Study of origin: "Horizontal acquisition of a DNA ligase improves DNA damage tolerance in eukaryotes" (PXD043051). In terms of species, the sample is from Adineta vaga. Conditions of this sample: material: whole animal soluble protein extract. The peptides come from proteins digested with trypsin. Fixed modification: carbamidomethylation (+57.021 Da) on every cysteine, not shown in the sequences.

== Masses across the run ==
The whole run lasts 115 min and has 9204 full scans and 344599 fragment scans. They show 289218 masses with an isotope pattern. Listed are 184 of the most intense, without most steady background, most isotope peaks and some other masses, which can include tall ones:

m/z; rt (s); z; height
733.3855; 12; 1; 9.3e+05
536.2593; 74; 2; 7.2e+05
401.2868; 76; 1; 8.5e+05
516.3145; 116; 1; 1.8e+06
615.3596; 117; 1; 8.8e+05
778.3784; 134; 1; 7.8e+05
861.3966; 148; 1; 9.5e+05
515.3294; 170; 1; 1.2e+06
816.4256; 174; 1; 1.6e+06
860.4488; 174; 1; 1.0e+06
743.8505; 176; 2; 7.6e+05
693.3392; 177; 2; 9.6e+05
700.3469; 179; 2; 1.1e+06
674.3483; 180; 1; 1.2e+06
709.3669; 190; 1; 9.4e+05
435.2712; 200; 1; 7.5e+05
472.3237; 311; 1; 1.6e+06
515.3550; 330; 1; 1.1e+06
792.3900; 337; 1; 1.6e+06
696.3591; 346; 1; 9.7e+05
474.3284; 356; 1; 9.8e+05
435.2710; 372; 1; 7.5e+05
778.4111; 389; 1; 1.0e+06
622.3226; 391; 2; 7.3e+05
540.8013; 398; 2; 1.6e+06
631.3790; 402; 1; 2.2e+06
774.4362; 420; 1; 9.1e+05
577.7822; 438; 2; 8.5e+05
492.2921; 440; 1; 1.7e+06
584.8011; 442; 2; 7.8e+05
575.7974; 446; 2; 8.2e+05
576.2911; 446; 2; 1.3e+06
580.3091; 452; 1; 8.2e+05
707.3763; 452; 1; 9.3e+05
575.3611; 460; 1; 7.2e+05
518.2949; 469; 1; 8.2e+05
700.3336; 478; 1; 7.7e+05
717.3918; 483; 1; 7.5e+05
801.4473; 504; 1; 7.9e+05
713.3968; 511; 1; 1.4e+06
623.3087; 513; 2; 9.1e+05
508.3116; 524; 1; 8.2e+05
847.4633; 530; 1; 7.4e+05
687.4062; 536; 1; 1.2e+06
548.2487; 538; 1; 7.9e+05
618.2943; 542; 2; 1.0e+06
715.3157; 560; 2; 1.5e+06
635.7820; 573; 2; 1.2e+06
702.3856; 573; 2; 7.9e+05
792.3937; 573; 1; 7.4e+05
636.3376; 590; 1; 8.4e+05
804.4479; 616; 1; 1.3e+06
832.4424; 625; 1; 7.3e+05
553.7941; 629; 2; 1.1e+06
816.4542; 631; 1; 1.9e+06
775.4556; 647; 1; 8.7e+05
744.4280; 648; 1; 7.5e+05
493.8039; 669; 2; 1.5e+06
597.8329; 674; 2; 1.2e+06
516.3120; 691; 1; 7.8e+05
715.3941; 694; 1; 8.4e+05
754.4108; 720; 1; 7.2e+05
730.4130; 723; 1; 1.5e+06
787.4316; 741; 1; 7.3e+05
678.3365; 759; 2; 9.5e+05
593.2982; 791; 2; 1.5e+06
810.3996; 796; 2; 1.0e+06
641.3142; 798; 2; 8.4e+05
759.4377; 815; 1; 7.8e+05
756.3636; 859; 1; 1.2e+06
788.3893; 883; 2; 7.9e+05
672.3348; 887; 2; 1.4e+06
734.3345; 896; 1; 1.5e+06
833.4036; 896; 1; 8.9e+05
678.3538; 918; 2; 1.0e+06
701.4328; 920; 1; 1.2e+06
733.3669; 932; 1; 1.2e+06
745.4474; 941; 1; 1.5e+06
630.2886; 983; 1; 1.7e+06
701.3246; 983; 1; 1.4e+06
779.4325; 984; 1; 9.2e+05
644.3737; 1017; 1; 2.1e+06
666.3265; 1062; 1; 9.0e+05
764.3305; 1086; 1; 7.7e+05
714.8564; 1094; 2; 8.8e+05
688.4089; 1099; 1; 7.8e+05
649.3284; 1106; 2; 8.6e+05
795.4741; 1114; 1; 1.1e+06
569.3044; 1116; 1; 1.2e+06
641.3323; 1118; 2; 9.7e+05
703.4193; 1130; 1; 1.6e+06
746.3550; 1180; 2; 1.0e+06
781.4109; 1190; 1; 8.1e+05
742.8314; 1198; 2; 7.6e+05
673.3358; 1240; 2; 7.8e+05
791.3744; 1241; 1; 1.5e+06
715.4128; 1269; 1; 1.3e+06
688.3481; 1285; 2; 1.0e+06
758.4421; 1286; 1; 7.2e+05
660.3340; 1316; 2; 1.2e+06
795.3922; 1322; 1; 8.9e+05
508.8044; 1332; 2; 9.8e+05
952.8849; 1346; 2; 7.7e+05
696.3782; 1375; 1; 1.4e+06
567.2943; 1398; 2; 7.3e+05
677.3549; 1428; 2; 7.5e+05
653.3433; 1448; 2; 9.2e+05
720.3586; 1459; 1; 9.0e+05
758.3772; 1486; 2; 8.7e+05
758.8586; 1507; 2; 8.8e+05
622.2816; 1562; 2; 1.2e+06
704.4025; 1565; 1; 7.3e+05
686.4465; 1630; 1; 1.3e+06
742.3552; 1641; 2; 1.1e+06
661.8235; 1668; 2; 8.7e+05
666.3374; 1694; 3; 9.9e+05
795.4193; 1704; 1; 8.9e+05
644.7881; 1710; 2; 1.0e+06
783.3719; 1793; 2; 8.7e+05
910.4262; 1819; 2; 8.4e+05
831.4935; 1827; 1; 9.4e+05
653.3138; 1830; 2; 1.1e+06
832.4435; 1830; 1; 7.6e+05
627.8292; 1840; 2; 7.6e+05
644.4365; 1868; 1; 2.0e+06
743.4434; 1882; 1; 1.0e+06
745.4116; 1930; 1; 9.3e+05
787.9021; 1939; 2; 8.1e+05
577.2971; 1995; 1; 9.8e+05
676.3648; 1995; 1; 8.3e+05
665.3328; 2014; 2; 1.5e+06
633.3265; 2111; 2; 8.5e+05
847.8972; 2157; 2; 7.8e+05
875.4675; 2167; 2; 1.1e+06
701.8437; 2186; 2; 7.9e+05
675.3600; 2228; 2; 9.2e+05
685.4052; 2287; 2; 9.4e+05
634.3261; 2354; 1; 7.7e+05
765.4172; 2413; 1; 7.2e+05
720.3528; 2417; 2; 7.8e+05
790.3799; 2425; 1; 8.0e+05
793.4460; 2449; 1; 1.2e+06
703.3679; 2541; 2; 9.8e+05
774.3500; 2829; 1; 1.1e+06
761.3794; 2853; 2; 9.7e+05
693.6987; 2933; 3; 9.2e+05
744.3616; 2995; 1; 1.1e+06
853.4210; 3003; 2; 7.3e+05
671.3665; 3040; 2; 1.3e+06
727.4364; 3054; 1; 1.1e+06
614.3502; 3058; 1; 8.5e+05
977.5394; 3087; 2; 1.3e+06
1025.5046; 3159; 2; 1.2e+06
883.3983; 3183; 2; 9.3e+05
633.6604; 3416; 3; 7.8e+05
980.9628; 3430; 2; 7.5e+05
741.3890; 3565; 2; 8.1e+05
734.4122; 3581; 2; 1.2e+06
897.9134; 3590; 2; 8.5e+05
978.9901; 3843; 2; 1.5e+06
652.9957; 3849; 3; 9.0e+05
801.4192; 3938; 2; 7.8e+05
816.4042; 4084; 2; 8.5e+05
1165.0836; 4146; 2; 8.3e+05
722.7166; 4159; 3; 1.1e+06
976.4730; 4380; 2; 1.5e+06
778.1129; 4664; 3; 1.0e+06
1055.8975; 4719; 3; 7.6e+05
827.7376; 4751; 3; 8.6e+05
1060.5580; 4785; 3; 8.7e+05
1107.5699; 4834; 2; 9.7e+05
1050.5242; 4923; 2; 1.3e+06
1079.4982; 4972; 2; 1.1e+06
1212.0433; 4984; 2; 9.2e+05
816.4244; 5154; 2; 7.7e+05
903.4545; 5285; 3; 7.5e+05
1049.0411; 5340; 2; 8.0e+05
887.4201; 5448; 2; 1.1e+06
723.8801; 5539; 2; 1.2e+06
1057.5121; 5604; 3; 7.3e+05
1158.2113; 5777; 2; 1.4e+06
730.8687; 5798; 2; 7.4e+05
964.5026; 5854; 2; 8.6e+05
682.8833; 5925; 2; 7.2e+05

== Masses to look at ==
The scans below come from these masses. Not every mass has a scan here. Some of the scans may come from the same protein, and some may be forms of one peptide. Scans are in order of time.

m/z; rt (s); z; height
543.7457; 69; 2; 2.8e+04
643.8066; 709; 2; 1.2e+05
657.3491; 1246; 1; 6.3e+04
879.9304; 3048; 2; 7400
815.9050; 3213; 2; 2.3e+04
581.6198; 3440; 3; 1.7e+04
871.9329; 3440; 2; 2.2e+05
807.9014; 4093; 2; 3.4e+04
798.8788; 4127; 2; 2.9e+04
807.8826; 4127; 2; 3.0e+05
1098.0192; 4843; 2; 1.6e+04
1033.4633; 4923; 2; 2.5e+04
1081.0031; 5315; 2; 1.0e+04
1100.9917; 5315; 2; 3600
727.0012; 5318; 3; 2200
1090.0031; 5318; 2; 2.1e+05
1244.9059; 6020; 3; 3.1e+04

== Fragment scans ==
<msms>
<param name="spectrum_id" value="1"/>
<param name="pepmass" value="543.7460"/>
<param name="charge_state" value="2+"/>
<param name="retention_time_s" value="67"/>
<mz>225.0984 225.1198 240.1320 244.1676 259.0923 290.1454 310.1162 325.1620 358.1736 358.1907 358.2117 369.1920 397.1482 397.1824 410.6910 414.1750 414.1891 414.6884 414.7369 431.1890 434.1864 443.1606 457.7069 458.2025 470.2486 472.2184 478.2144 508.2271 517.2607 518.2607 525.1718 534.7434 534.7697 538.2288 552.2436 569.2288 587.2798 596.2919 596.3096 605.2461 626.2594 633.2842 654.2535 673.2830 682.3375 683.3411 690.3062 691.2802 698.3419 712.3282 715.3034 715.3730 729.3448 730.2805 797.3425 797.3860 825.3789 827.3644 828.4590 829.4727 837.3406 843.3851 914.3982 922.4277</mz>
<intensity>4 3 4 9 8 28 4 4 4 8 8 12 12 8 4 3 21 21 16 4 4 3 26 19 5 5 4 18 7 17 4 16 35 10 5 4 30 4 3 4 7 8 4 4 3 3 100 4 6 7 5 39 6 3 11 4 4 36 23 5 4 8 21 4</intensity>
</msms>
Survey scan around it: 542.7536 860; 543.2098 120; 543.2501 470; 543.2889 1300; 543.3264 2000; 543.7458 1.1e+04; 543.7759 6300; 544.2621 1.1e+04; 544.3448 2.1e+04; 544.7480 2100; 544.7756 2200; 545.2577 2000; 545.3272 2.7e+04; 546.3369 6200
Top candidate: ATSHGDLDDR [99%]
Peak labels: int. SH = 225.0984, y2 = 290.1454, int. HGD = 310.1162, int. SHGD = 397.1482, b4 = 397.1824, y7²⁺ = 414.1891, y7²⁺ M+1 = 414.6884, y8²⁺ = 457.7069, y9²⁺ = 508.2271, y4 = 518.2607, precursor-H2O²⁺ = 534.7434, b6 = 569.2288, y5 = 633.2842, y6-NH3 = 673.2830, y6 = 690.3062, b8 = 797.3425, y7 = 827.3644, y8 = 914.3982

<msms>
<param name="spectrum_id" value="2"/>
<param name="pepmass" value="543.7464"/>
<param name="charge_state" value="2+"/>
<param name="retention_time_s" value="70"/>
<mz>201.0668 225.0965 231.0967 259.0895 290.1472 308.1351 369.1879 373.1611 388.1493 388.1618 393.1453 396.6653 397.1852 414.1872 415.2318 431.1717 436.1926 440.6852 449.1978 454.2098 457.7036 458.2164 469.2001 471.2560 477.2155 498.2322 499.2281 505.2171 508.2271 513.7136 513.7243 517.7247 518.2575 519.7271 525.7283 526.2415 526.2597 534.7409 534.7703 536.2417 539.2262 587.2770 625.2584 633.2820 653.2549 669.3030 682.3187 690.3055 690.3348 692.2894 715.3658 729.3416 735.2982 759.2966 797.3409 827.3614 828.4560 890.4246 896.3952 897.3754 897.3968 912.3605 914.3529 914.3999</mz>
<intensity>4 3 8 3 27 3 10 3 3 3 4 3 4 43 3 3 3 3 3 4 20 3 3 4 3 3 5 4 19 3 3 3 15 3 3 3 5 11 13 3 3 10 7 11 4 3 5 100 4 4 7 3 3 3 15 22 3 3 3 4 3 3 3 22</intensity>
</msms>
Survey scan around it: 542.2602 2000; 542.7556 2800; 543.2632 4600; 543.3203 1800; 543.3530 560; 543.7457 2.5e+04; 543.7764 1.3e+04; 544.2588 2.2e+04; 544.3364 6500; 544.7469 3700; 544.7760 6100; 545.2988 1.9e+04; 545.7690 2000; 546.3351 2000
The same precursor as scan 1 and at about the same time. The peaks in common include that scan's y4, y5, y6, y7, y7²⁺, y8, y8²⁺ and y9²⁺.
Top candidate: ATSHGDLDDR [99%]
Peak labels: y2 = 290.1472, a4 = 369.1879, y3-NH3 = 388.1493, b4 = 397.1852, y7²⁺ = 414.1872, b5-H2O = 436.1926, b5 = 454.2098, y8²⁺ = 457.7036, y9-H2O²⁺ = 499.2281, y9²⁺ = 508.2271, y4 = 518.2575, precursor-H2O²⁺ = 534.7409, y5 = 633.2820, b7 = 682.3187, y6 = 690.3055, b8 = 797.3409, y7 = 827.3614, y8-H2O = 896.3952, y8-NH3 = 897.3754, y8-H2O M+1 = 897.3968, b9 = 912.3605, y8 = 914.3999

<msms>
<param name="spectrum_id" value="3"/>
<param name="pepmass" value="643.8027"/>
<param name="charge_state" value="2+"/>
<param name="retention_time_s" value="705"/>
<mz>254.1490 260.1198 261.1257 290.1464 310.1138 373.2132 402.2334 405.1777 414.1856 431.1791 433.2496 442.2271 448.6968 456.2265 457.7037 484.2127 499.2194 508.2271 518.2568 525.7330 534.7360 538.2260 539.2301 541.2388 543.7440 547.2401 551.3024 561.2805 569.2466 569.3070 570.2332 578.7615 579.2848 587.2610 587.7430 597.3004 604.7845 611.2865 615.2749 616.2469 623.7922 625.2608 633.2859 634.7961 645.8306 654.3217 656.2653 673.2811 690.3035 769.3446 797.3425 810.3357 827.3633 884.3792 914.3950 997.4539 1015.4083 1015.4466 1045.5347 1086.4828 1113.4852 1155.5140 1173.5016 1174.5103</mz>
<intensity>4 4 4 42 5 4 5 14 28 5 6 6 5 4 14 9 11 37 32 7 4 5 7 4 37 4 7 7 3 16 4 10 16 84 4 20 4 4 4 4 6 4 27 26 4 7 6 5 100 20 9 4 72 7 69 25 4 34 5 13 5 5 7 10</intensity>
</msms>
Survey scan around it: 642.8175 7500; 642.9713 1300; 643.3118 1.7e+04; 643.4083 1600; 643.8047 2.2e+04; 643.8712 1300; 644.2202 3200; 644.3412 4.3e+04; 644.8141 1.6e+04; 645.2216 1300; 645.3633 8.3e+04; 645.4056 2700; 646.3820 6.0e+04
Relative to scan 2, this peptide measures about 200.11 Da heavier. Shared peaks include scan 2's y4, y5, y6, y7, y7²⁺, y8, y8²⁺ and y9²⁺. Shifted by that mass: that scan's b4 to 597.3004 (b6 here), b5 to 654.3217 (b7 here), b8 to 997.4539 (b10 here).
Top candidate: ISATSHGDLDDR [99%]
Peak labels: b3-H2O = 254.1490, y2 = 290.1464, int. HGD = 310.1138, b4 = 373.2132, y3 = 405.1777, y7²⁺ = 414.1856, b5-H2O = 442.2271, y8-H2O²⁺ = 448.6968, y8²⁺ = 457.7037, y9-H2O²⁺ = 499.2194, y9²⁺ = 508.2271, y4 = 518.2568, y10-H2O²⁺ = 534.7360, y10²⁺ = 543.7440, a6 = 569.3070, b6-H2O = 579.2848, y11²⁺ = 587.2610, b6 = 597.3004, y5-H2O = 615.2749, y5 = 633.2859, precursor-H2O²⁺ = 634.7961, b7 = 654.3217, y6-NH3 = 673.2811, y6 = 690.3035, b8 = 769.3446, y7-NH3 = 810.3357, y7 = 827.3633, y8 = 914.3950, b10 = 997.4539, y9 = 1015.4466, y10 = 1086.4828, y11-H2O = 1155.5140, y11 = 1173.5016

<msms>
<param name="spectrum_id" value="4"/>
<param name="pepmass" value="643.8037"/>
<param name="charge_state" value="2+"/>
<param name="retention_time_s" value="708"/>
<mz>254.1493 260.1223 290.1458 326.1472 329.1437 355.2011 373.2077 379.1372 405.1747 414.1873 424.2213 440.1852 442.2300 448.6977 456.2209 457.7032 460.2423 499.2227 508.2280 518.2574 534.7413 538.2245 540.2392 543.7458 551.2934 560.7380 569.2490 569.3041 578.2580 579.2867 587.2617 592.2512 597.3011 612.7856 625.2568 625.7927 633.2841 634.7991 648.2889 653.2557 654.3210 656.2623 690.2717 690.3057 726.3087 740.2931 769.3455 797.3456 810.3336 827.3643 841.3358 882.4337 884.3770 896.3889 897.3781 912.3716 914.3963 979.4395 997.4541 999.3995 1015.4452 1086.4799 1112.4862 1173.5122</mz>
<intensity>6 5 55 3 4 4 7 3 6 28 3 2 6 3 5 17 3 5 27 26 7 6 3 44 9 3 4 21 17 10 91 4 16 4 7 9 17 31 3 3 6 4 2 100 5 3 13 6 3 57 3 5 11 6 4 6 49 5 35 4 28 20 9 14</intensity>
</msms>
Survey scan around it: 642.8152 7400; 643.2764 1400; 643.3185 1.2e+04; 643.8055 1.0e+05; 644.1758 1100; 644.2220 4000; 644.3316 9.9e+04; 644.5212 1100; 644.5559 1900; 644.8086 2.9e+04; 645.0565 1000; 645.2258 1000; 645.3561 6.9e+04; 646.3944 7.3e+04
Same precursor as scan 3 and at about the same time. The peaks in common include that scan's y8, y8²⁺, y9, y9²⁺, y10, y10²⁺, y11 and y11²⁺.
Top candidate: ISATSHGDLDDR [99%]
Peak labels: b3-H2O = 254.1493, int. SAT = 260.1223, y2 = 290.1458, int. TSH = 326.1472, b4-H2O = 355.2011, b4 = 373.2077, y3 = 405.1747, y7²⁺ = 414.1873, b5-H2O = 442.2300, y8-H2O²⁺ = 448.6977, y8²⁺ = 457.7032, b5 = 460.2423, y9-H2O²⁺ = 499.2227, y9²⁺ = 508.2280, y4 = 518.2574, y10-H2O²⁺ = 534.7413, y10²⁺ = 543.7458, a6 = 569.3041, y11-H2O²⁺ = 578.2580, b6-H2O = 579.2867, y11²⁺ = 587.2617, b6 = 597.3011, y5 = 633.2841, precursor-H2O²⁺ = 634.7991, b7 = 654.3210, y6 = 690.3057, b8 = 769.3455, y7-NH3 = 810.3336, y7 = 827.3643, b9 = 882.4337, y8-H2O = 896.3889, y8-NH3 = 897.3781, y8 = 914.3963, b10-H2O = 979.4395, b10 = 997.4541, y9 = 1015.4452, y10 = 1086.4799, b11 = 1112.4862, y11 = 1173.5122

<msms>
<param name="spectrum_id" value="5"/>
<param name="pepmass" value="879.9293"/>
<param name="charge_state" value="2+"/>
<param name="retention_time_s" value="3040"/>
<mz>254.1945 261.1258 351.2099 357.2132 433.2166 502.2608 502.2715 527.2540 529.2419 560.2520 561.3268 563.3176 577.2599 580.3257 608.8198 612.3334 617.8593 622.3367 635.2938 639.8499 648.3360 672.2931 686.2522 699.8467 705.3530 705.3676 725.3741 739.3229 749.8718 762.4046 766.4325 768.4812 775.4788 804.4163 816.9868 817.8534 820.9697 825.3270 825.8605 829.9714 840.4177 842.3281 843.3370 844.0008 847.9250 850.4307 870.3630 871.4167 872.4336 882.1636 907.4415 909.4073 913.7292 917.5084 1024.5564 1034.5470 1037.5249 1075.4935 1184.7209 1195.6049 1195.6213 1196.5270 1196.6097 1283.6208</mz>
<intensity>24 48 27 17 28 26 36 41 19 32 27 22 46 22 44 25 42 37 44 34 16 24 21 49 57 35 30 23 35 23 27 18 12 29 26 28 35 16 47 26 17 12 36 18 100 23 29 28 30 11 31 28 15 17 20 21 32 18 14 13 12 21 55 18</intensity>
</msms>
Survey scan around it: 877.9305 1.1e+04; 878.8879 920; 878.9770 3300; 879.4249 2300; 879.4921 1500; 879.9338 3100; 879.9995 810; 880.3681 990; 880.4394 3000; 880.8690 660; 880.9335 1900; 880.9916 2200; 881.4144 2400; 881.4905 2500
Top candidate: M[Oxidation]ITAMYDLVGETDRK [95%]
Peak labels: b2 = 261.1258, b4 = 433.2166, y4-NH3 = 502.2608, y5 = 648.3360, y6 = 705.3530, y13²⁺ = 749.8718, y7 = 804.4163, b7 = 842.3281, precursor-CH4SO²⁺ = 847.9250, precursor-NH3²⁺ = 871.4167, y8 = 917.5084, y10 = 1195.6049

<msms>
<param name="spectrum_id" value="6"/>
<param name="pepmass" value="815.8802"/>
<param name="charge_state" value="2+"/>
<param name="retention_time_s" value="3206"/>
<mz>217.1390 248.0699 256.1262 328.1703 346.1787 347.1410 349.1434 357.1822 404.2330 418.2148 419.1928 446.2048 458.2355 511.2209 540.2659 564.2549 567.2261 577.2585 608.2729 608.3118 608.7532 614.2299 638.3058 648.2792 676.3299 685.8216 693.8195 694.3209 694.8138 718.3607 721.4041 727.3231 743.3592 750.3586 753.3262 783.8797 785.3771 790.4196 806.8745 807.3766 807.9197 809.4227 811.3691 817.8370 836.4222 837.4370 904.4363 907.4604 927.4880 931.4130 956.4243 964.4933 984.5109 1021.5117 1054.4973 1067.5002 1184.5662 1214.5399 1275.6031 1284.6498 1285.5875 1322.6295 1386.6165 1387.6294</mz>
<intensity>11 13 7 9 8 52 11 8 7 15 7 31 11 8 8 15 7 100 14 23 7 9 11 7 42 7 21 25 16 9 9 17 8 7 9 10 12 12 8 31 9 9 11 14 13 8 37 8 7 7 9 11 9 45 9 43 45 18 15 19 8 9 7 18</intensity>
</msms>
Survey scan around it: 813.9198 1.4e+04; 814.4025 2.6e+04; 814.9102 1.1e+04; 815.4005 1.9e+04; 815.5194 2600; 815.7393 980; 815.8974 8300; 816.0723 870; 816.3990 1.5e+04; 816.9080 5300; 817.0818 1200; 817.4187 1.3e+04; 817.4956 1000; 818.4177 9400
Relative to scan 5, this peptide measures about 128.10 Da lighter. Shifted by that mass: scan 5's y6 to 577.2585 (y5 here), y7 to 676.3299 (y6 here), y10 to 1067.5002 (y9 here).
Top candidate: MITAM[Oxidation]YDLVGETDR [99%]
Peak labels: a2 = 217.1390, b3-H2O = 328.1703, b3 = 346.1787, b5 = 564.2549, y5 = 577.2585, y6 = 676.3299, y12²⁺ = 693.8195, y12²⁺ M+1 = 694.3209, y13-CH4SO²⁺ = 718.3607, b6 = 727.3231, y13²⁺ = 750.3586, precursor-CH4SO²⁺ = 783.8797, precursor-H2O²⁺ = 806.8745, precursor-NH3²⁺ = 807.3766, y8 = 904.4363, b9 = 1054.4973, y9 = 1067.5002, y10 = 1214.5399, y11 = 1285.5875, y12-CH4SO = 1322.6295, y12 = 1386.6165
Probable second peptide in the scan: SCVVYGGADIGFQTR, 2+, precursor 815.39. Ions: b2 = 248.0699, b3 = 347.1410, b4 = 446.2048, y6 = 721.4041, y8 = 907.4604, y9 = 964.4933, y10 = 1021.5117, y11 = 1184.5662

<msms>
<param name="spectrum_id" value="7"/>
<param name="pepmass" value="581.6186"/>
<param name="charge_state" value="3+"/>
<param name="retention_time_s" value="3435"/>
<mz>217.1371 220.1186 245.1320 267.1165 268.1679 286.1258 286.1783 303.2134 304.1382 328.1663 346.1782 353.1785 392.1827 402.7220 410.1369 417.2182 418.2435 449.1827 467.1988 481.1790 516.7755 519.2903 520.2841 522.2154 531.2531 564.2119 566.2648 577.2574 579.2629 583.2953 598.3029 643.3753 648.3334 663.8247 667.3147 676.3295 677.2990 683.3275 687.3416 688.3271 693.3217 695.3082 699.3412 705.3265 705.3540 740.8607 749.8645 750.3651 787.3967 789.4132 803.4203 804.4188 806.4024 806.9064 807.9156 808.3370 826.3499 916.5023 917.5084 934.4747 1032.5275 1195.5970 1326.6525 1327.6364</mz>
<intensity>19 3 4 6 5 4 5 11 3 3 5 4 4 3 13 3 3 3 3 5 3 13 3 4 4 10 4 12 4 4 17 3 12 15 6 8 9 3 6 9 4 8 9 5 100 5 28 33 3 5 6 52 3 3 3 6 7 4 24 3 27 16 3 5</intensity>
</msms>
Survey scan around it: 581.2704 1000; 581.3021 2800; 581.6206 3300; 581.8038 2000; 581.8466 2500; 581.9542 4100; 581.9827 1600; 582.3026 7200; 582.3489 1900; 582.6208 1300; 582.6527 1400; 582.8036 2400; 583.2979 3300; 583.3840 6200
Against scan 5, this peptide measures about 16.01 Da lighter. Shared peaks include scan 5's y5, y6, y7, y8, y10 and y13²⁺.
Top candidate: MITAMYDLVGETDRK [99%]
Peak labels: a2 = 217.1371, b2 = 245.1320, int. ITA-H2O = 268.1679, int. ITA = 286.1783, y2 = 303.2134, b3-H2O = 328.1663, b3 = 346.1782, y6²⁺ = 353.1785, int. YDL = 392.1827, int. MYD = 410.1369, b4 = 417.2182, y3 = 418.2435, int. TAMY = 467.1988, int. AMYD = 481.1790, y9²⁺ = 516.7755, y4 = 519.2903, y10²⁺ = 598.3029, y5 = 648.3334, y11²⁺ = 663.8247, y6-H2O = 687.3416, y6-NH3 = 688.3271, y12²⁺ = 699.3412, y6 = 705.3540, y13-H2O²⁺ = 740.8607, y13²⁺ = 749.8645, y13²⁺ M+1 = 750.3651, y7-NH3 = 787.3967, y7 = 804.4188, y14²⁺ = 806.4024, y14²⁺ M+1 = 806.9064, b7-H2O = 808.3370, b7 = 826.3499, y8 = 917.5084, y9 = 1032.5275, y10 = 1195.5970, y11 = 1326.6525

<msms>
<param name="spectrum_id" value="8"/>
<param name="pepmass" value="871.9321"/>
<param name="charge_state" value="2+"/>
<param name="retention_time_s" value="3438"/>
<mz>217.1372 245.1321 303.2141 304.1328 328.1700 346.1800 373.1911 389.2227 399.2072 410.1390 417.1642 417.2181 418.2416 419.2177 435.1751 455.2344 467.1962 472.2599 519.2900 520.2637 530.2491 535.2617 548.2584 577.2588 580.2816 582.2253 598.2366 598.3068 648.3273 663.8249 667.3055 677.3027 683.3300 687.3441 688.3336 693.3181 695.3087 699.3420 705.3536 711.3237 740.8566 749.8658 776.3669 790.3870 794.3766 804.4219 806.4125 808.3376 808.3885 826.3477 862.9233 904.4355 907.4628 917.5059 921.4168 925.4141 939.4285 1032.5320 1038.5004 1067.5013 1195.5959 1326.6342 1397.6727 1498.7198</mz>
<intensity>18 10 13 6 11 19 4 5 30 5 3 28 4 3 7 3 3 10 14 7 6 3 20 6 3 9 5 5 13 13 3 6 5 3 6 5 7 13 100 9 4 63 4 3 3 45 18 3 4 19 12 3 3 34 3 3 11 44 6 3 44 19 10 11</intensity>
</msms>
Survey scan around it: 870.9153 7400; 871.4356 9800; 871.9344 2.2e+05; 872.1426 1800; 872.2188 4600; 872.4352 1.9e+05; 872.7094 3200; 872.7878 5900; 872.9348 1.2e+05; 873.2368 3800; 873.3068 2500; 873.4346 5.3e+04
The same neutral mass as scan 7, in a different charge state and at about the same time. The peaks in common include that scan's y9, y10, y10²⁺, y11, y11²⁺, y12²⁺, y13²⁺ and y14²⁺.
Top candidate: MITAMYDLVGETDRK [99%]
Peak labels: a2 = 217.1372, b2 = 245.1321, y2 = 303.2141, int. TAM = 304.1328, b3-H2O = 328.1700, b3 = 346.1800, a4 = 389.2227, b4-H2O = 399.2072, int. MYD = 410.1390, b4 = 417.2181, y3 = 418.2416, int. TAMY = 467.1962, y4 = 519.2900, a5 = 520.2637, b5-H2O = 530.2491, b5 = 548.2584, y10²⁺ = 598.3068, y5 = 648.3273, y11²⁺ = 663.8249, a6 = 683.3300, y6-H2O = 687.3441, y6-NH3 = 688.3336, y12²⁺ = 699.3420, y6 = 705.3536, b6 = 711.3237, y13-H2O²⁺ = 740.8566, y13²⁺ = 749.8658, y7 = 804.4219, y14²⁺ = 806.4125, b7-H2O = 808.3376, b7 = 826.3477, precursor-H2O²⁺ = 862.9233, y8 = 917.5059, b8-H2O = 921.4168, b8 = 939.4285, y9 = 1032.5320, b9 = 1038.5004, y10 = 1195.5959, y11 = 1326.6342, y12 = 1397.6727, y13 = 1498.7198

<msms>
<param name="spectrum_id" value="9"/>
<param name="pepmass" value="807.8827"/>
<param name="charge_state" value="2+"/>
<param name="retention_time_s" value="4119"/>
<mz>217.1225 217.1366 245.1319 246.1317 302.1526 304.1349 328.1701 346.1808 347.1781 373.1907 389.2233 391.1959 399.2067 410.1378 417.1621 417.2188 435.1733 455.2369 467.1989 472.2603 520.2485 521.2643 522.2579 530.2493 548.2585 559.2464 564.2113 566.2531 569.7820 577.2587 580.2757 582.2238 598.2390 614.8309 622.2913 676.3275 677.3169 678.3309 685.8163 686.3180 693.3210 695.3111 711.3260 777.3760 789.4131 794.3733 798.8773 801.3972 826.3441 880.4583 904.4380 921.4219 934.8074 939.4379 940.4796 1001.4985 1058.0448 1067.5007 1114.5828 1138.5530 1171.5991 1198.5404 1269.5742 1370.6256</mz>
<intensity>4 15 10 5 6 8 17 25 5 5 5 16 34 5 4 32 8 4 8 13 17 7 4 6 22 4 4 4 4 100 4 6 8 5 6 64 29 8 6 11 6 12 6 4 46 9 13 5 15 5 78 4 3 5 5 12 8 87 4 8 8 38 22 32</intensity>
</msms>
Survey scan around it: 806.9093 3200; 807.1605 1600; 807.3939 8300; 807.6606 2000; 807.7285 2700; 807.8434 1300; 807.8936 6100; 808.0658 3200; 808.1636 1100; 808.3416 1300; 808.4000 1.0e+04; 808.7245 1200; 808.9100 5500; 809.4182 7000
Against scan 6, this peptide measures about 15.99 Da lighter. The peaks in common include scan 6's b3, y5, y6, y8 and y9. Moved by the same mass: scan 6's b5 to 548.2585, b6 to 711.3260, y10 to 1198.5404, y11 to 1269.5742, y12 to 1370.6256.
Top candidate: MITAMYDLVGETDR [99%]
Peak labels: a2 = 217.1366, b2 = 245.1319, int. TAM = 304.1349, b3-H2O = 328.1701, b3 = 346.1808, a4 = 389.2233, y3 = 391.1959, b4-H2O = 399.2067, int. MYD = 410.1378, b4 = 417.2188, int. TAMY = 467.1989, b5-H2O = 530.2493, b5 = 548.2585, y5-H2O = 559.2464, y5 = 577.2587, y6 = 676.3275, y12²⁺ = 685.8163, b6 = 711.3260, y7 = 789.4131, precursor-H2O²⁺ = 798.8773, b7 = 826.3441, y8 = 904.4380, b8-H2O = 921.4219, b8 = 939.4379, y9 = 1067.5007, y10 = 1198.5404, y11 = 1269.5742, y12 = 1370.6256

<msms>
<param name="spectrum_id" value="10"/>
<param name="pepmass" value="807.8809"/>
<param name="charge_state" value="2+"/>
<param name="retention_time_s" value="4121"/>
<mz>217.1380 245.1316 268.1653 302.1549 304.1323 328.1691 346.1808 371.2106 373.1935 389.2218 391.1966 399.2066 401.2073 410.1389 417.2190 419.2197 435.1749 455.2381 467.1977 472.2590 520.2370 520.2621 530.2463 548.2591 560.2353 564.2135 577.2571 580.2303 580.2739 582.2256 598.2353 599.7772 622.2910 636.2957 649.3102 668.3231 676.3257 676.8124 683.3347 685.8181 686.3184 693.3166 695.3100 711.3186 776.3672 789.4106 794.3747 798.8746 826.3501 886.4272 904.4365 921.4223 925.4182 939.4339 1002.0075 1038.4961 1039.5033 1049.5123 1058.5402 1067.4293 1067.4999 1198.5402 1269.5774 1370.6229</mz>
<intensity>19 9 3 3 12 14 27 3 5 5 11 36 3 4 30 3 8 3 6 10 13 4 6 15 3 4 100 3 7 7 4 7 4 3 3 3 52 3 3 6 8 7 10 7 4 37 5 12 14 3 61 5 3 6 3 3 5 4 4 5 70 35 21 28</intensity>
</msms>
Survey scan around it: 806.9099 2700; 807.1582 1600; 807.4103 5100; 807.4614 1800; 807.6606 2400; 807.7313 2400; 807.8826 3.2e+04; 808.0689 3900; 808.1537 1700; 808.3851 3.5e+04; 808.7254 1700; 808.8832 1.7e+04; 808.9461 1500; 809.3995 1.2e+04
Same precursor as scan 9 and at about the same time. The peaks in common include scan 9's y6, y7, y8, y9, y10, y11, y12 and y12²⁺.
Top candidate: MITAMYDLVGETDR [99%]
Peak labels: a2 = 217.1380, b2 = 245.1316, int. TAM = 304.1323, b3-H2O = 328.1691, b3 = 346.1808, a4 = 389.2218, y3 = 391.1966, b4-H2O = 399.2066, int. MYD = 410.1389, b4 = 417.2190, int. TAMY = 467.1977, y4 = 520.2370, a5 = 520.2621, b5-H2O = 530.2463, b5 = 548.2591, y5-NH3 = 560.2353, y5 = 577.2571, y10²⁺ = 599.7772, y6 = 676.3257, y12-H2O²⁺ = 676.8124, y12²⁺ = 685.8181, y12²⁺ M+1 = 686.3184, b6-H2O = 693.3166, b6 = 711.3186, y7 = 789.4106, precursor-H2O²⁺ = 798.8746, b7 = 826.3501, y8-H2O = 886.4272, y8 = 904.4365, b8-H2O = 921.4223, b8 = 939.4339, b9 = 1038.4961, y9 = 1067.4999, y10 = 1198.5402, y11 = 1269.5774, y12 = 1370.6229

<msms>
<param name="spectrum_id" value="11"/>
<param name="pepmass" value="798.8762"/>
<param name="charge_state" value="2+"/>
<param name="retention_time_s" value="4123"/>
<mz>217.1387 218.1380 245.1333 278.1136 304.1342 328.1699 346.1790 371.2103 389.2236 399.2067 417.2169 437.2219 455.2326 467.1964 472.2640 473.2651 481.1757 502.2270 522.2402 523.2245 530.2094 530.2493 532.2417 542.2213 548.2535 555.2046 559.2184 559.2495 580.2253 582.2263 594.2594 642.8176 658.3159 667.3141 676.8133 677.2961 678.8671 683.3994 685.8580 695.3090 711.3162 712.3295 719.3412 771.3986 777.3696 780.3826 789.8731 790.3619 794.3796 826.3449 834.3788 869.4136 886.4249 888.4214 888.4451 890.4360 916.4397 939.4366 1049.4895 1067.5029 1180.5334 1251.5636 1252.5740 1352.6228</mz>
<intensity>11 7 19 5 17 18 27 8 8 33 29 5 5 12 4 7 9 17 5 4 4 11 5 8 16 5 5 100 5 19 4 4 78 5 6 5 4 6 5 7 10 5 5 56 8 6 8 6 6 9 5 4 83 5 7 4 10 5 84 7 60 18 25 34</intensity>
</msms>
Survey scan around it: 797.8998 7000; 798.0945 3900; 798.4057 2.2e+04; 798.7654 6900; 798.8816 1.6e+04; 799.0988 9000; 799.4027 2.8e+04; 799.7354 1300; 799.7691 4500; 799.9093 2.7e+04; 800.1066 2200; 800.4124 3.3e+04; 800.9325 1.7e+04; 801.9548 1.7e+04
Top candidate: MITAMYDLVGET[Dehydrated]DR [45%]; MITAMYDLVGETD[Dehydrated]R [25%]; MITAMYDLVGE[Dehydrated]TDR [20%]
Same sequence; the site is what is uncertain.
Peak labels (top candidate): a2 = 217.1387, b2 = 245.1333, int. TAM = 304.1342, b3-H2O = 328.1699, b3 = 346.1790, a4 = 389.2236, b4-H2O = 399.2067, b4 = 417.2169, int. TAMY = 467.1964, int. AMYD = 481.1757, y4 = 502.2270, int. MYDL = 523.2245, b5-H2O = 530.2493, y5-NH3 = 542.2213, b5 = 548.2535, y5 = 559.2495, y6 = 658.3159, y12²⁺ = 676.8133, b6 = 711.3162, y7 = 771.3986, precursor-H2O²⁺ = 789.8731, precursor-NH3²⁺ = 790.3619, b7 = 826.3449, y8-NH3 = 869.4136, y8 = 886.4249, b8 = 939.4366, y9 = 1049.4895, y10 = 1180.5334, y11 = 1251.5636, y11 M+1 = 1252.5740, y12 = 1352.6228

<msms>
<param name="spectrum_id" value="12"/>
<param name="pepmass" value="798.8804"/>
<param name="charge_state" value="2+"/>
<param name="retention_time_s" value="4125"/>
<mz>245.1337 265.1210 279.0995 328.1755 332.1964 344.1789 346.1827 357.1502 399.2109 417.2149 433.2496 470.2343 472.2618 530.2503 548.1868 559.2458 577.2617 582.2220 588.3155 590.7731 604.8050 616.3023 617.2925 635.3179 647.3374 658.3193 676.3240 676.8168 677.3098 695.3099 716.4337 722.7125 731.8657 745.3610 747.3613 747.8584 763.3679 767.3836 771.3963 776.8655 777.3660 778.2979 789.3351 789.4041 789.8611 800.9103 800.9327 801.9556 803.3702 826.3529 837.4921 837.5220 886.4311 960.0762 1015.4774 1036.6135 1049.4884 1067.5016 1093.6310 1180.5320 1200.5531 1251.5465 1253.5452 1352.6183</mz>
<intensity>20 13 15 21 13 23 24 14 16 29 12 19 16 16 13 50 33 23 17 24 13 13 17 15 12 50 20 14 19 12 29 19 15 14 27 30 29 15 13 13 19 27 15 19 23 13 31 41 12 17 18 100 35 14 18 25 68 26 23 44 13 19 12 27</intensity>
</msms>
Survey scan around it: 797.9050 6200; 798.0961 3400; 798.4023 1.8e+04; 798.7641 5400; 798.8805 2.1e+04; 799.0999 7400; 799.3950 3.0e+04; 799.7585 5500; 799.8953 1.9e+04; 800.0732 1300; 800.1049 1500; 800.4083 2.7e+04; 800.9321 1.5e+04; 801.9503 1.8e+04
Top candidate: not identified

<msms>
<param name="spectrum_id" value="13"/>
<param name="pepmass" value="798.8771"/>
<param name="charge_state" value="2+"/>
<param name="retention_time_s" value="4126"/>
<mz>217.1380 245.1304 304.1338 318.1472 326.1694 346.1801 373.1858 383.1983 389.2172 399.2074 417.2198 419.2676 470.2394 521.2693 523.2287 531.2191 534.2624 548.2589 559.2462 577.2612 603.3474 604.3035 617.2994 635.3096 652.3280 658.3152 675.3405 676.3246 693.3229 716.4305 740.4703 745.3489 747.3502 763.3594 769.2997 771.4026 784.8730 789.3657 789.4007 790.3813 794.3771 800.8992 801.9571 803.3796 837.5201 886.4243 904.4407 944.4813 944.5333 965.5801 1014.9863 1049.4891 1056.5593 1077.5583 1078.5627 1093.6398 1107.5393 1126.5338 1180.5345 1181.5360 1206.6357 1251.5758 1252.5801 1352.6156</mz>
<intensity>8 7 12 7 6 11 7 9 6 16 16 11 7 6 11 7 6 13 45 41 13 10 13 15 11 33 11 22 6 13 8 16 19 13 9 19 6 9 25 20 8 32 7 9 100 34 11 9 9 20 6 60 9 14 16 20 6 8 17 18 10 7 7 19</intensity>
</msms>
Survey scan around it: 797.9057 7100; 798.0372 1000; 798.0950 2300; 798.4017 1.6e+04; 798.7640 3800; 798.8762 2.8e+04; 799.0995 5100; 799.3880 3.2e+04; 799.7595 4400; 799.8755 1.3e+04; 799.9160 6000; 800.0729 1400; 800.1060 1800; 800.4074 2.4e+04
Top candidate: unassigned

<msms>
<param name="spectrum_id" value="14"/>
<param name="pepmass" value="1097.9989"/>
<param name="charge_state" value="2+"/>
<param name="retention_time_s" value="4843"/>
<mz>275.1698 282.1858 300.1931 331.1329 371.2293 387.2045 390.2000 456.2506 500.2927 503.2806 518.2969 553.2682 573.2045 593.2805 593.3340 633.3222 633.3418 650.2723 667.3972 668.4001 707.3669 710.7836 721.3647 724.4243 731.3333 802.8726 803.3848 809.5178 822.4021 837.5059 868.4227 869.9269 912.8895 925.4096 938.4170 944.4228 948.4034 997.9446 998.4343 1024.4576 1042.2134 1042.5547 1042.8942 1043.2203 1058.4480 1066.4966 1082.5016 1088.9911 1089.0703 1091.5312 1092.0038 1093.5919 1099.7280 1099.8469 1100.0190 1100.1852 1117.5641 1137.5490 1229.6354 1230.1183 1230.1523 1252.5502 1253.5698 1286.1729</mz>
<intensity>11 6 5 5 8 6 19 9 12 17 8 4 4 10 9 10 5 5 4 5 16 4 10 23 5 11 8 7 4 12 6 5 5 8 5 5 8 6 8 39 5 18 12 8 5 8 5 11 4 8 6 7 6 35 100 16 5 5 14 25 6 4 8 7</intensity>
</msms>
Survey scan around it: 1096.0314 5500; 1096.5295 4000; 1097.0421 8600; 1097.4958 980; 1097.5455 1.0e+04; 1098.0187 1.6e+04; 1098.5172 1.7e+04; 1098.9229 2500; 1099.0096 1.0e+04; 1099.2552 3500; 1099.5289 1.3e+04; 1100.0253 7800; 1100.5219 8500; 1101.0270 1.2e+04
Top candidate: LSVAFDM[Oxidation]YDISDDGFIDQK [99%]
Peak labels: y2 = 275.1698, b3-H2O = 282.1858, b3 = 300.1931, b4 = 371.2293, y3 = 390.2000, b5-H2O = 500.2927, y4 = 503.2806, b5 = 518.2969, int. FDM[Oxidation]Y = 573.2045, b6 = 633.3222, y6 = 707.3669, y7 = 822.4021, y15²⁺ = 912.8895, b8-H2O = 925.4096, y16²⁺ = 948.4034, y17²⁺ = 997.9446, y9 = 1024.4576, b9 = 1058.4480, precursor-H2O²⁺ = 1088.9911, y10 = 1137.5490, y11 = 1252.5502

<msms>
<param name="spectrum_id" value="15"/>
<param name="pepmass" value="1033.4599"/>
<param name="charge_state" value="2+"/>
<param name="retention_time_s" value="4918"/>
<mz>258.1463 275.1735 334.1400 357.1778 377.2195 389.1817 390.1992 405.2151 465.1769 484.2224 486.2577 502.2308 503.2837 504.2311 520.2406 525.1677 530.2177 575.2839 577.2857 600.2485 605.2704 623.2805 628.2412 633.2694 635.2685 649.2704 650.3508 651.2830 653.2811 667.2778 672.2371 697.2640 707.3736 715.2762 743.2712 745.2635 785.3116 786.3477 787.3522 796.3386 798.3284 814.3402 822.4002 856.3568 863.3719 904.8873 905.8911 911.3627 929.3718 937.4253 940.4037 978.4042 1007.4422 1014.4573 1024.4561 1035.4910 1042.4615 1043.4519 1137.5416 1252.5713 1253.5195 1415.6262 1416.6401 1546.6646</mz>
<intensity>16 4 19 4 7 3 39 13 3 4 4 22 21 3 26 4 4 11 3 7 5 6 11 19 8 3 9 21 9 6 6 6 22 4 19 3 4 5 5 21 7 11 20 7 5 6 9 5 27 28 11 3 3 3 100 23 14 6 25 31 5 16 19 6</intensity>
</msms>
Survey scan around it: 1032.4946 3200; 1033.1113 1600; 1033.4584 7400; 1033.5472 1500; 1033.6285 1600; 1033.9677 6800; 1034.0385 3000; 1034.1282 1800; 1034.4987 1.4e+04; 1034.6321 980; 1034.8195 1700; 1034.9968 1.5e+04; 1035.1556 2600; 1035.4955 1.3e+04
Relative to scan 14, this peptide measures about 129.08 Da lighter. Recurring here: that scan's y2, y3, y4, y6, y7, y9, y10 and y11. Moved by the same mass: that scan's b9 to 929.3718 (b8 here).
Top candidate: SVAFDMYDISDDGFIDQK [99%]
Peak labels: b3 = 258.1463, y2 = 275.1735, int. AFD = 334.1400, int. IDQ = 357.1778, a4 = 377.2195, y3 = 390.1992, b4 = 405.2151, int. AFDM = 465.1769, y4-NH3 = 486.2577, b5-H2O = 502.2308, y4 = 503.2837, b5 = 520.2406, int. DMYD = 525.1677, b6-H2O = 633.2694, y5 = 650.3508, b6 = 651.2830, y6 = 707.3736, a7 = 786.3477, b7-H2O = 796.3386, b7 = 814.3402, y7 = 822.4002, y15²⁺ = 904.8873, b8-H2O = 911.3627, b8 = 929.3718, y8 = 937.4253, y16²⁺ = 940.4037, y9-NH3 = 1007.4422, a9 = 1014.4573, y9 = 1024.4561, b9 = 1042.4615, y10 = 1137.5416, y11 = 1252.5713, y12 = 1415.6262, y12 M+1 = 1416.6401, y13 = 1546.6646

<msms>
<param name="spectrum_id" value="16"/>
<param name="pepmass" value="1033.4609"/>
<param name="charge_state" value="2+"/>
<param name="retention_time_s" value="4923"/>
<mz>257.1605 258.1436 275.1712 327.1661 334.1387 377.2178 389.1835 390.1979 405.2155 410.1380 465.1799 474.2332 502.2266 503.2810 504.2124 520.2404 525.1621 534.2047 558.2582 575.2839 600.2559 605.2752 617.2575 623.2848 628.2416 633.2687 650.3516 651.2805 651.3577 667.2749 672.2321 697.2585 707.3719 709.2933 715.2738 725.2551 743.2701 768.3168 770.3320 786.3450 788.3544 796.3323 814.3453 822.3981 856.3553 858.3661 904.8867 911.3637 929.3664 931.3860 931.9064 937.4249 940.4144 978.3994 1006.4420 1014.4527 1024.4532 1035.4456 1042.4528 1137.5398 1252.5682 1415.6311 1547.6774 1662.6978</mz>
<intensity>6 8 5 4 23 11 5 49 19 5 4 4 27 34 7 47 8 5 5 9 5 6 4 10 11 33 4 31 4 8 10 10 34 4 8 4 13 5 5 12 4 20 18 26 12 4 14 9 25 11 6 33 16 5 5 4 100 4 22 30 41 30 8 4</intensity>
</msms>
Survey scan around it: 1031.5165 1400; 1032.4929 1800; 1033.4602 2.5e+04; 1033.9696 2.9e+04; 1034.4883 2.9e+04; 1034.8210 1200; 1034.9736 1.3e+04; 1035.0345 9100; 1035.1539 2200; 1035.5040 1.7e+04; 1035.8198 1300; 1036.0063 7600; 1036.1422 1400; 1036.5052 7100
The same precursor as scan 15 and at about the same time. Shared peaks include scan 15's y7, y8, y9, y10, y11, y12, y15²⁺ and y16²⁺.
Top candidate: SVAFDMYDISDDGFIDQK [99%]
Peak labels: y2-H2O = 257.1605, b3 = 258.1436, y2 = 275.1712, int. AFD = 334.1387, a4 = 377.2178, y3 = 390.1979, b4 = 405.2155, int. DMY = 410.1380, int. AFDM = 465.1799, b5-H2O = 502.2266, y4 = 503.2810, b5 = 520.2404, int. DMYD = 525.1621, a6 = 623.2848, b6-H2O = 633.2687, y5 = 650.3516, b6 = 651.2805, y6 = 707.3719, a7 = 786.3450, b7-H2O = 796.3323, b7 = 814.3453, y7 = 822.3981, y15²⁺ = 904.8867, b8-H2O = 911.3637, b8 = 929.3664, y8 = 937.4249, y16²⁺ = 940.4144, y9-H2O = 1006.4420, a9 = 1014.4527, y9 = 1024.4532, b9 = 1042.4528, y10 = 1137.5398, y11 = 1252.5682, y12 = 1415.6311

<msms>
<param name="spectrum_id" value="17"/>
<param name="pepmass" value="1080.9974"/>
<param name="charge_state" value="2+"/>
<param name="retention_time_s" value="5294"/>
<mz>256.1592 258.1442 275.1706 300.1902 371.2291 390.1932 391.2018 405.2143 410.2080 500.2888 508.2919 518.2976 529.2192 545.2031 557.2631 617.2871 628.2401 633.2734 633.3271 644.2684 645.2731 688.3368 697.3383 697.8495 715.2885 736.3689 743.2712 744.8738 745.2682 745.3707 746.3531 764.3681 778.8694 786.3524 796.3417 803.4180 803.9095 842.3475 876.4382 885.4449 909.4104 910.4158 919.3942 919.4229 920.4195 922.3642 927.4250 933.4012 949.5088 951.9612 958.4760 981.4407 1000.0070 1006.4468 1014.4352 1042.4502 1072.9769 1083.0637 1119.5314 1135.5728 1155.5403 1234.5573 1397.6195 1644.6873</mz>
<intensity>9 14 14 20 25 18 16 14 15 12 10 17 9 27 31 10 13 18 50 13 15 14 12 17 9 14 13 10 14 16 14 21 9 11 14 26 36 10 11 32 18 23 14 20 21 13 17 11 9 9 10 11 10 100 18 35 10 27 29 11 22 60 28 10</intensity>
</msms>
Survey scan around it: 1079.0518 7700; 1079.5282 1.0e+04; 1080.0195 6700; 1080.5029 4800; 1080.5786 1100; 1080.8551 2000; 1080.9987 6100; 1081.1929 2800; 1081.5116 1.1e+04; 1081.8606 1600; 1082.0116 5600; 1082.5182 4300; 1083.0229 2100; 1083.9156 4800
Top candidate: LSVAFDMYDISD[Dehydrated]DGFIDQK [40%]; LSVAFDMYDISDD[Dehydrated]GFIDQK [35%]; LSVAFDMYDIS[Dehydrated]DDGFIDQK [10%]
Same sequence; the site is what is uncertain.
Peak labels (top candidate): y2-NH3 = 258.1442, y2 = 275.1706, b3 = 300.1902, b4 = 371.2291, y3 = 390.1932, int. SVAF = 405.2143, b5-H2O = 500.2888, b5 = 518.2976, b6 = 633.3271, a7 = 736.3689, b7-H2O = 746.3531, b7 = 764.3681, b8-H2O = 909.4104, y8 = 919.4229, y8 M+1 = 920.4195, b8 = 927.4250, y9 = 1006.4468, b9 = 1042.4502, y10 = 1119.5314, b10 = 1155.5403, y11 = 1234.5573, y12 = 1397.6195

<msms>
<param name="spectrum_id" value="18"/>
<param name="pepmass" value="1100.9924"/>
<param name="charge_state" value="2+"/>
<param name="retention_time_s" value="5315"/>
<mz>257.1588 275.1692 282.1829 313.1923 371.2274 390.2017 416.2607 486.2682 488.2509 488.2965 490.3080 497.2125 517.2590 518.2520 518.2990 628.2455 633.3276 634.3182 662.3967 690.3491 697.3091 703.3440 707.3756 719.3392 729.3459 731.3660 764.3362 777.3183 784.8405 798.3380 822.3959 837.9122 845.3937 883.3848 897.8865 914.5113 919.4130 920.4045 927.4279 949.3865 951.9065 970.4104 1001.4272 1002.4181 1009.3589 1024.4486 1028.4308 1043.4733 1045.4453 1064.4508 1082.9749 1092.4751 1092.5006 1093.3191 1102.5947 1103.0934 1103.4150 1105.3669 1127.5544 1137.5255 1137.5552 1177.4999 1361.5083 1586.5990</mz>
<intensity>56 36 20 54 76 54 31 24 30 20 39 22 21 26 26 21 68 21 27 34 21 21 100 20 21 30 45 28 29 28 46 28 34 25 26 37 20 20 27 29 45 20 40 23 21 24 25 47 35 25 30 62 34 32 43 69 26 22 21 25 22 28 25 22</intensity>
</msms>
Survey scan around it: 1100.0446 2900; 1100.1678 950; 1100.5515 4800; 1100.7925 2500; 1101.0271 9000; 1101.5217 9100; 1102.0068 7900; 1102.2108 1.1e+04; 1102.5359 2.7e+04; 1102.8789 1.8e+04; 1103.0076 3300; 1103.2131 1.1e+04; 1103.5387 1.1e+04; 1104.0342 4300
Against scan 14, this peptide measures about 5.99 Da heavier. The peaks in common include that scan's b5, b6, y2, y3, y6, y7, y9 and y10. Moved by the same mass: scan 14's b9 to 1064.4508.
Top candidate: LSVAFDMYDISDDGFIDQK plus a sodium ion in place of a proton (+21.982 Da), site not determined [90%]
Peak labels: y2 = 275.1692, b3-H2O = 282.1829, b4 = 371.2274, y3 = 390.2017, b5 = 518.2990, b6 = 633.3276, y6-NH3 = 690.3491, y6 = 707.3756, y13²⁺ = 784.8405, y7 = 822.3959, y8-H2O = 919.4130, y8-NH3 = 920.4045, b8 = 927.4279, y9 = 1024.4486, b9 = 1064.4508, precursor-NH3²⁺ = 1092.4751, y10 = 1137.5552, b10 = 1177.4999

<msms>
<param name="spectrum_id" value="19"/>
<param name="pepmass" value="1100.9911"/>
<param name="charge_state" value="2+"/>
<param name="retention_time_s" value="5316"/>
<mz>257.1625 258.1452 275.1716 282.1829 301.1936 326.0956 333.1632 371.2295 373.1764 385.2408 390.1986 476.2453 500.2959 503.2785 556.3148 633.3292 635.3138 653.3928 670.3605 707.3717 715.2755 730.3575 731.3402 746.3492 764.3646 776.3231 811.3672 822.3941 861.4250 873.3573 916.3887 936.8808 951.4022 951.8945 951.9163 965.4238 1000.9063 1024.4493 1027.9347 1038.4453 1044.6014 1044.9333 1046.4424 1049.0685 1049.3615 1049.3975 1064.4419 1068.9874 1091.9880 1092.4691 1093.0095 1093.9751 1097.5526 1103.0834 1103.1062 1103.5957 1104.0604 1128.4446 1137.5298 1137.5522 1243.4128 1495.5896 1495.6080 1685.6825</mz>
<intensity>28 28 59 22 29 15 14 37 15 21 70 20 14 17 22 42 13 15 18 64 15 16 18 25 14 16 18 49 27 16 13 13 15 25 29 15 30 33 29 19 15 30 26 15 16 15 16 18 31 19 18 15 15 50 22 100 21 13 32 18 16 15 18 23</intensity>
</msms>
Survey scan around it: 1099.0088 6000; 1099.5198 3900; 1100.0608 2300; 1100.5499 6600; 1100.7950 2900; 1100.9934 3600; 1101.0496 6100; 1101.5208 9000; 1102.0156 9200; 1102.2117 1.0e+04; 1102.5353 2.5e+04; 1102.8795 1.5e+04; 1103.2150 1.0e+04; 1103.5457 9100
The same precursor as scan 18 and at about the same time. The peaks in common include that scan's b6, b9, y2, y3, y6, y7, y9 and y10.
Top candidate: LSVAFDMYDISDDGFIDQK + a sodium ion in place of a proton (+21.982 Da) (site open) [90%]
Peak labels: y2-H2O = 257.1625, y2-NH3 = 258.1452, y2 = 275.1716, b3-H2O = 282.1829, b4 = 371.2295, y3-NH3 = 373.1764, y3 = 390.1986, b5-H2O = 500.2959, y4 = 503.2785, b6 = 633.3292, y6 = 707.3717, b7-H2O = 746.3492, b7 = 764.3646, y13-NH3²⁺ = 776.3231, y7 = 822.3941, y16²⁺ = 951.4022, y9 = 1024.4493, b9-H2O = 1046.4424, b9 = 1064.4419, precursor-H2O²⁺ = 1091.9880, precursor-NH3²⁺ = 1092.4691, y10 = 1137.5522

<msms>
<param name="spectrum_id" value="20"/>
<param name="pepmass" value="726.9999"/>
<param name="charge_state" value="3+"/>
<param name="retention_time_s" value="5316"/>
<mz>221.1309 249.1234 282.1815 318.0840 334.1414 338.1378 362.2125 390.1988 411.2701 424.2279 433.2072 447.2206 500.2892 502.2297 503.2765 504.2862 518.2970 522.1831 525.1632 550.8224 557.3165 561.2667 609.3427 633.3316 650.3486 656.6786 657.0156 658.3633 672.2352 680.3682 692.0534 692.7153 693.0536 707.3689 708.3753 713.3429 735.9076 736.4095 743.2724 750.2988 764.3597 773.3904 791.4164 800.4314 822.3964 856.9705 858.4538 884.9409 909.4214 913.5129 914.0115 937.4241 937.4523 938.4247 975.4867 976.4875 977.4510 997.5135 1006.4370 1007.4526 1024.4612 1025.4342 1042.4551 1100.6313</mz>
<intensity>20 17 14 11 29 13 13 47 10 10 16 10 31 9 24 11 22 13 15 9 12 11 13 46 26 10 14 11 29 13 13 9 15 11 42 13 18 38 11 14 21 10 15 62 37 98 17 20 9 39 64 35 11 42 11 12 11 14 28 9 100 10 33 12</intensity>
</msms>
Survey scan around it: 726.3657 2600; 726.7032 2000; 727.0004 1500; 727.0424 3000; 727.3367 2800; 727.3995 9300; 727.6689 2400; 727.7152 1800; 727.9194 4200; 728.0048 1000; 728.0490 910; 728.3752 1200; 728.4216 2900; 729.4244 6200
Against scan 14, this peptide measures about 16.01 Da lighter. Recurring here: scan 14's b5, b6, y3, y4, y6, y7 and y9. Shifted by that mass: scan 14's b9 to 1042.4551.
Top candidate: LSVAFDMYDISDDGFIDQK [99%]
Peak labels: b3-H2O = 282.1815, int. AFD = 334.1414, y3 = 390.1988, int. VAFD = 433.2072, b5-H2O = 500.2892, y4 = 503.2765, b5 = 518.2970, int. DMYD = 525.1632, b6 = 633.3316, y5 = 650.3486, y6 = 707.3689, b7 = 764.3597, y7 = 822.3964, b8-H2O = 909.4214, y8 = 937.4241, y9-H2O = 1006.4370, y9 = 1024.4612, b9 = 1042.4551

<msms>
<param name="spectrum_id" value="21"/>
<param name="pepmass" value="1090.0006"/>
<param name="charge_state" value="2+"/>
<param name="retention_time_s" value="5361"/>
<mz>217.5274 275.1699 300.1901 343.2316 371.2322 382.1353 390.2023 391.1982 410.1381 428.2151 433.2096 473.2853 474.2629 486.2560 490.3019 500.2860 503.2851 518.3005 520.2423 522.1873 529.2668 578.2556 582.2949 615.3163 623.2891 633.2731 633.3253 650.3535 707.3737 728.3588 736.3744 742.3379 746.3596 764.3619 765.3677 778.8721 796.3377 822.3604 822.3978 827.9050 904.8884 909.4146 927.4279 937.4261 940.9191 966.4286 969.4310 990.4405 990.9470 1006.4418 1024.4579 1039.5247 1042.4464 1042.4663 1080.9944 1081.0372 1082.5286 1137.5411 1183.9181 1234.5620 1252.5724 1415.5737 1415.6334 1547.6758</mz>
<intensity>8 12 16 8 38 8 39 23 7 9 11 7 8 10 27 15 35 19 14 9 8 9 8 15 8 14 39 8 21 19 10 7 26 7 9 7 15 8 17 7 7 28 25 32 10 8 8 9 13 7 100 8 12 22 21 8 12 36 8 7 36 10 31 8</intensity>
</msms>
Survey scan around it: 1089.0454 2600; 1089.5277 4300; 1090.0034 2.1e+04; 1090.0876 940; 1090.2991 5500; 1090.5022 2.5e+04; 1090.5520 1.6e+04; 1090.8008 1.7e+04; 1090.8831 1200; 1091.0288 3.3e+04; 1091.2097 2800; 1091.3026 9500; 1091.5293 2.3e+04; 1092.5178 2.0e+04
Same neutral mass as scan 20, in a different charge state. Shared peaks include that scan's b9, y3, y4, y5, y6, y7, y8 and y9.
Top candidate: LSVAFDMYDISDDGFIDQK [98%]
Peak labels: y2 = 275.1699, b3 = 300.1901, a4 = 343.2316, b4 = 371.2322, y3 = 390.2023, int. DMY = 410.1381, int. VAFD = 433.2096, y4-NH3 = 486.2560, a5 = 490.3019, b5-H2O = 500.2860, y4 = 503.2851, b5 = 518.3005, b6-H2O = 615.3163, b6 = 633.3253, y5 = 650.3535, y6 = 707.3737, a7 = 736.3744, b7-H2O = 746.3596, b7 = 764.3619, y14-H2O²⁺ = 822.3604, y7 = 822.3978, y15²⁺ = 904.8884, b8-H2O = 909.4146, b8 = 927.4279, y8 = 937.4261, y9-H2O = 1006.4418, y9 = 1024.4579, b9 = 1042.4464, precursor-H2O²⁺ = 1080.9944, y10 = 1137.5411, y11-H2O = 1234.5620, y11 = 1252.5724, y12 = 1415.6334

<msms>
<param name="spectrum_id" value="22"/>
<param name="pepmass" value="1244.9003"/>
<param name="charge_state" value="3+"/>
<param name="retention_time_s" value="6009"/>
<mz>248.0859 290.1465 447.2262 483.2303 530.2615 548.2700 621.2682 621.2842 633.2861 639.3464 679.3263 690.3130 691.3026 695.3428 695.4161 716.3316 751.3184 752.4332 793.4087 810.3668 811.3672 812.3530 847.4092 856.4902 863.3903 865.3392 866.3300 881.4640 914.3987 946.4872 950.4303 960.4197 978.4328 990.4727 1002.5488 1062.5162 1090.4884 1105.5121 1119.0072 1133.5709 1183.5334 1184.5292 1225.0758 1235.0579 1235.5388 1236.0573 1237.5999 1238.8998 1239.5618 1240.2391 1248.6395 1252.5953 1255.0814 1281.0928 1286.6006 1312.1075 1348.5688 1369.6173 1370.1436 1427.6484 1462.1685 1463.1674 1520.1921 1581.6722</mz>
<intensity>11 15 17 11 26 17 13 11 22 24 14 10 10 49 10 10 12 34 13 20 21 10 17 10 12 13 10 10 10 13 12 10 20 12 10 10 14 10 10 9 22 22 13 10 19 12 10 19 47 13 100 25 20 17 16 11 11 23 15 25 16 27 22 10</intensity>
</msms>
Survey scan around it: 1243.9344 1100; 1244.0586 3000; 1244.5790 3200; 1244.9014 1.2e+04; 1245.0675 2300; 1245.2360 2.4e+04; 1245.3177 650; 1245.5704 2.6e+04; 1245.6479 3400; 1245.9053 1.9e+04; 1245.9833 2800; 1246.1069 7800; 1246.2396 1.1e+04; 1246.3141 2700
Top candidate: unidentified

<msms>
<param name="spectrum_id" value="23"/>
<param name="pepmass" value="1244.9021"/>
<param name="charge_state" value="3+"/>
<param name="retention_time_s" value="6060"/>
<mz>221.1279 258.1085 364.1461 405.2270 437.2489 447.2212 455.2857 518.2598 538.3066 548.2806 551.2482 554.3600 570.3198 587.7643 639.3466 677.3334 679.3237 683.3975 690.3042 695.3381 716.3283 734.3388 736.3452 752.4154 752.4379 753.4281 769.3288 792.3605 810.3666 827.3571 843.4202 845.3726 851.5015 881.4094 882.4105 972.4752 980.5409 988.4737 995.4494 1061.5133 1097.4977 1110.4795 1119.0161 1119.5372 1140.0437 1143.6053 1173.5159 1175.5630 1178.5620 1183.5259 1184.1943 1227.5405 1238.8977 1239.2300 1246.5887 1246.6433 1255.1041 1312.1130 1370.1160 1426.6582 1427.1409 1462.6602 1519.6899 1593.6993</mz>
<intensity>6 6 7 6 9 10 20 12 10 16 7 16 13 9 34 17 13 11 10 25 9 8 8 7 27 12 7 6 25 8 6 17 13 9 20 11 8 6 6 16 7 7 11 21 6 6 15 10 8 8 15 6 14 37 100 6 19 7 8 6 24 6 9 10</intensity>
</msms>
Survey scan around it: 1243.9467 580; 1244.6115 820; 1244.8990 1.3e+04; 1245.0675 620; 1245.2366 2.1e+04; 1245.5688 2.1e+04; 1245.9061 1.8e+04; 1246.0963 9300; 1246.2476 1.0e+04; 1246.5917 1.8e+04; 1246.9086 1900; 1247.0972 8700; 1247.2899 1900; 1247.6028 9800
Top candidate: no peptide assigned

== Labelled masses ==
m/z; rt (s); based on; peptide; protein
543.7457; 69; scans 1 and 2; ATSHGDLDDR; EF-hand domain-containing protein (A0A814GFD7)
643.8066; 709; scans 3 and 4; ISATSHGDLDDR; EF-hand domain-containing protein (A0A814GFD7)
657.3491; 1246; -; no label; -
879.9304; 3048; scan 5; M[Oxidation]ITAMYDLVGETDRK; EF-hand domain-containing protein (A0A814GFD7)
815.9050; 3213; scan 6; MITAM[Oxidation]YDLVGETDR; EF-hand domain-containing protein (A0A814GFD7)
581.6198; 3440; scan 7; MITAMYDLVGETDRK; EF-hand domain-containing protein (A0A814GFD7)
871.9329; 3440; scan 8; MITAMYDLVGETDRK; EF-hand domain-containing protein (A0A814GFD7)
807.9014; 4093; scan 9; MITAMYDLVGETDR; EF-hand domain-containing protein (A0A814GFD7)
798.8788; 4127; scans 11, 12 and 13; MITAMYDLVGET[Dehydrated]DR (site uncertain); EF-hand domain-containing protein (A0A814GFD7)
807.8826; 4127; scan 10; MITAMYDLVGETDR; EF-hand domain-containing protein (A0A814GFD7)
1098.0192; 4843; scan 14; LSVAFDM[Oxidation]YDISDDGFIDQK; EF-hand domain-containing protein (A0A814GFD7)
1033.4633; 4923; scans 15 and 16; SVAFDMYDISDDGFIDQK; EF-hand domain-containing protein (A0A814GFD7)
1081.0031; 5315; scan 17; LSVAFDMYDISD[Dehydrated]DGFIDQK (site uncertain); EF-hand domain-containing protein (A0A814GFD7)
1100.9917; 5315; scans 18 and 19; LSVAFDMYDISDDGFIDQK and a sodium ion in place of a proton (+21.982 Da), position not fixed by the fragments; EF-hand domain-containing protein (A0A814GFD7)
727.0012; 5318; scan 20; LSVAFDMYDISDDGFIDQK; EF-hand domain-containing protein (A0A814GFD7)
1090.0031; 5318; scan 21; LSVAFDMYDISDDGFIDQK; EF-hand domain-containing protein (A0A814GFD7)
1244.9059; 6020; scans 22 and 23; no label; -

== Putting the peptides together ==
- Scans 1, 2, 3, 4, 5, 6, 7, 8, 9, 10, 11, 14, 15, 16, 17, 18, 19, 20 and 21: 6 peptides of EF-hand domain-containing protein (EDS130_LOCUS14617, A0A814GFD7, Adineta ricciae). These scans cover residues 95-125 and 130-144 of its 191 residues.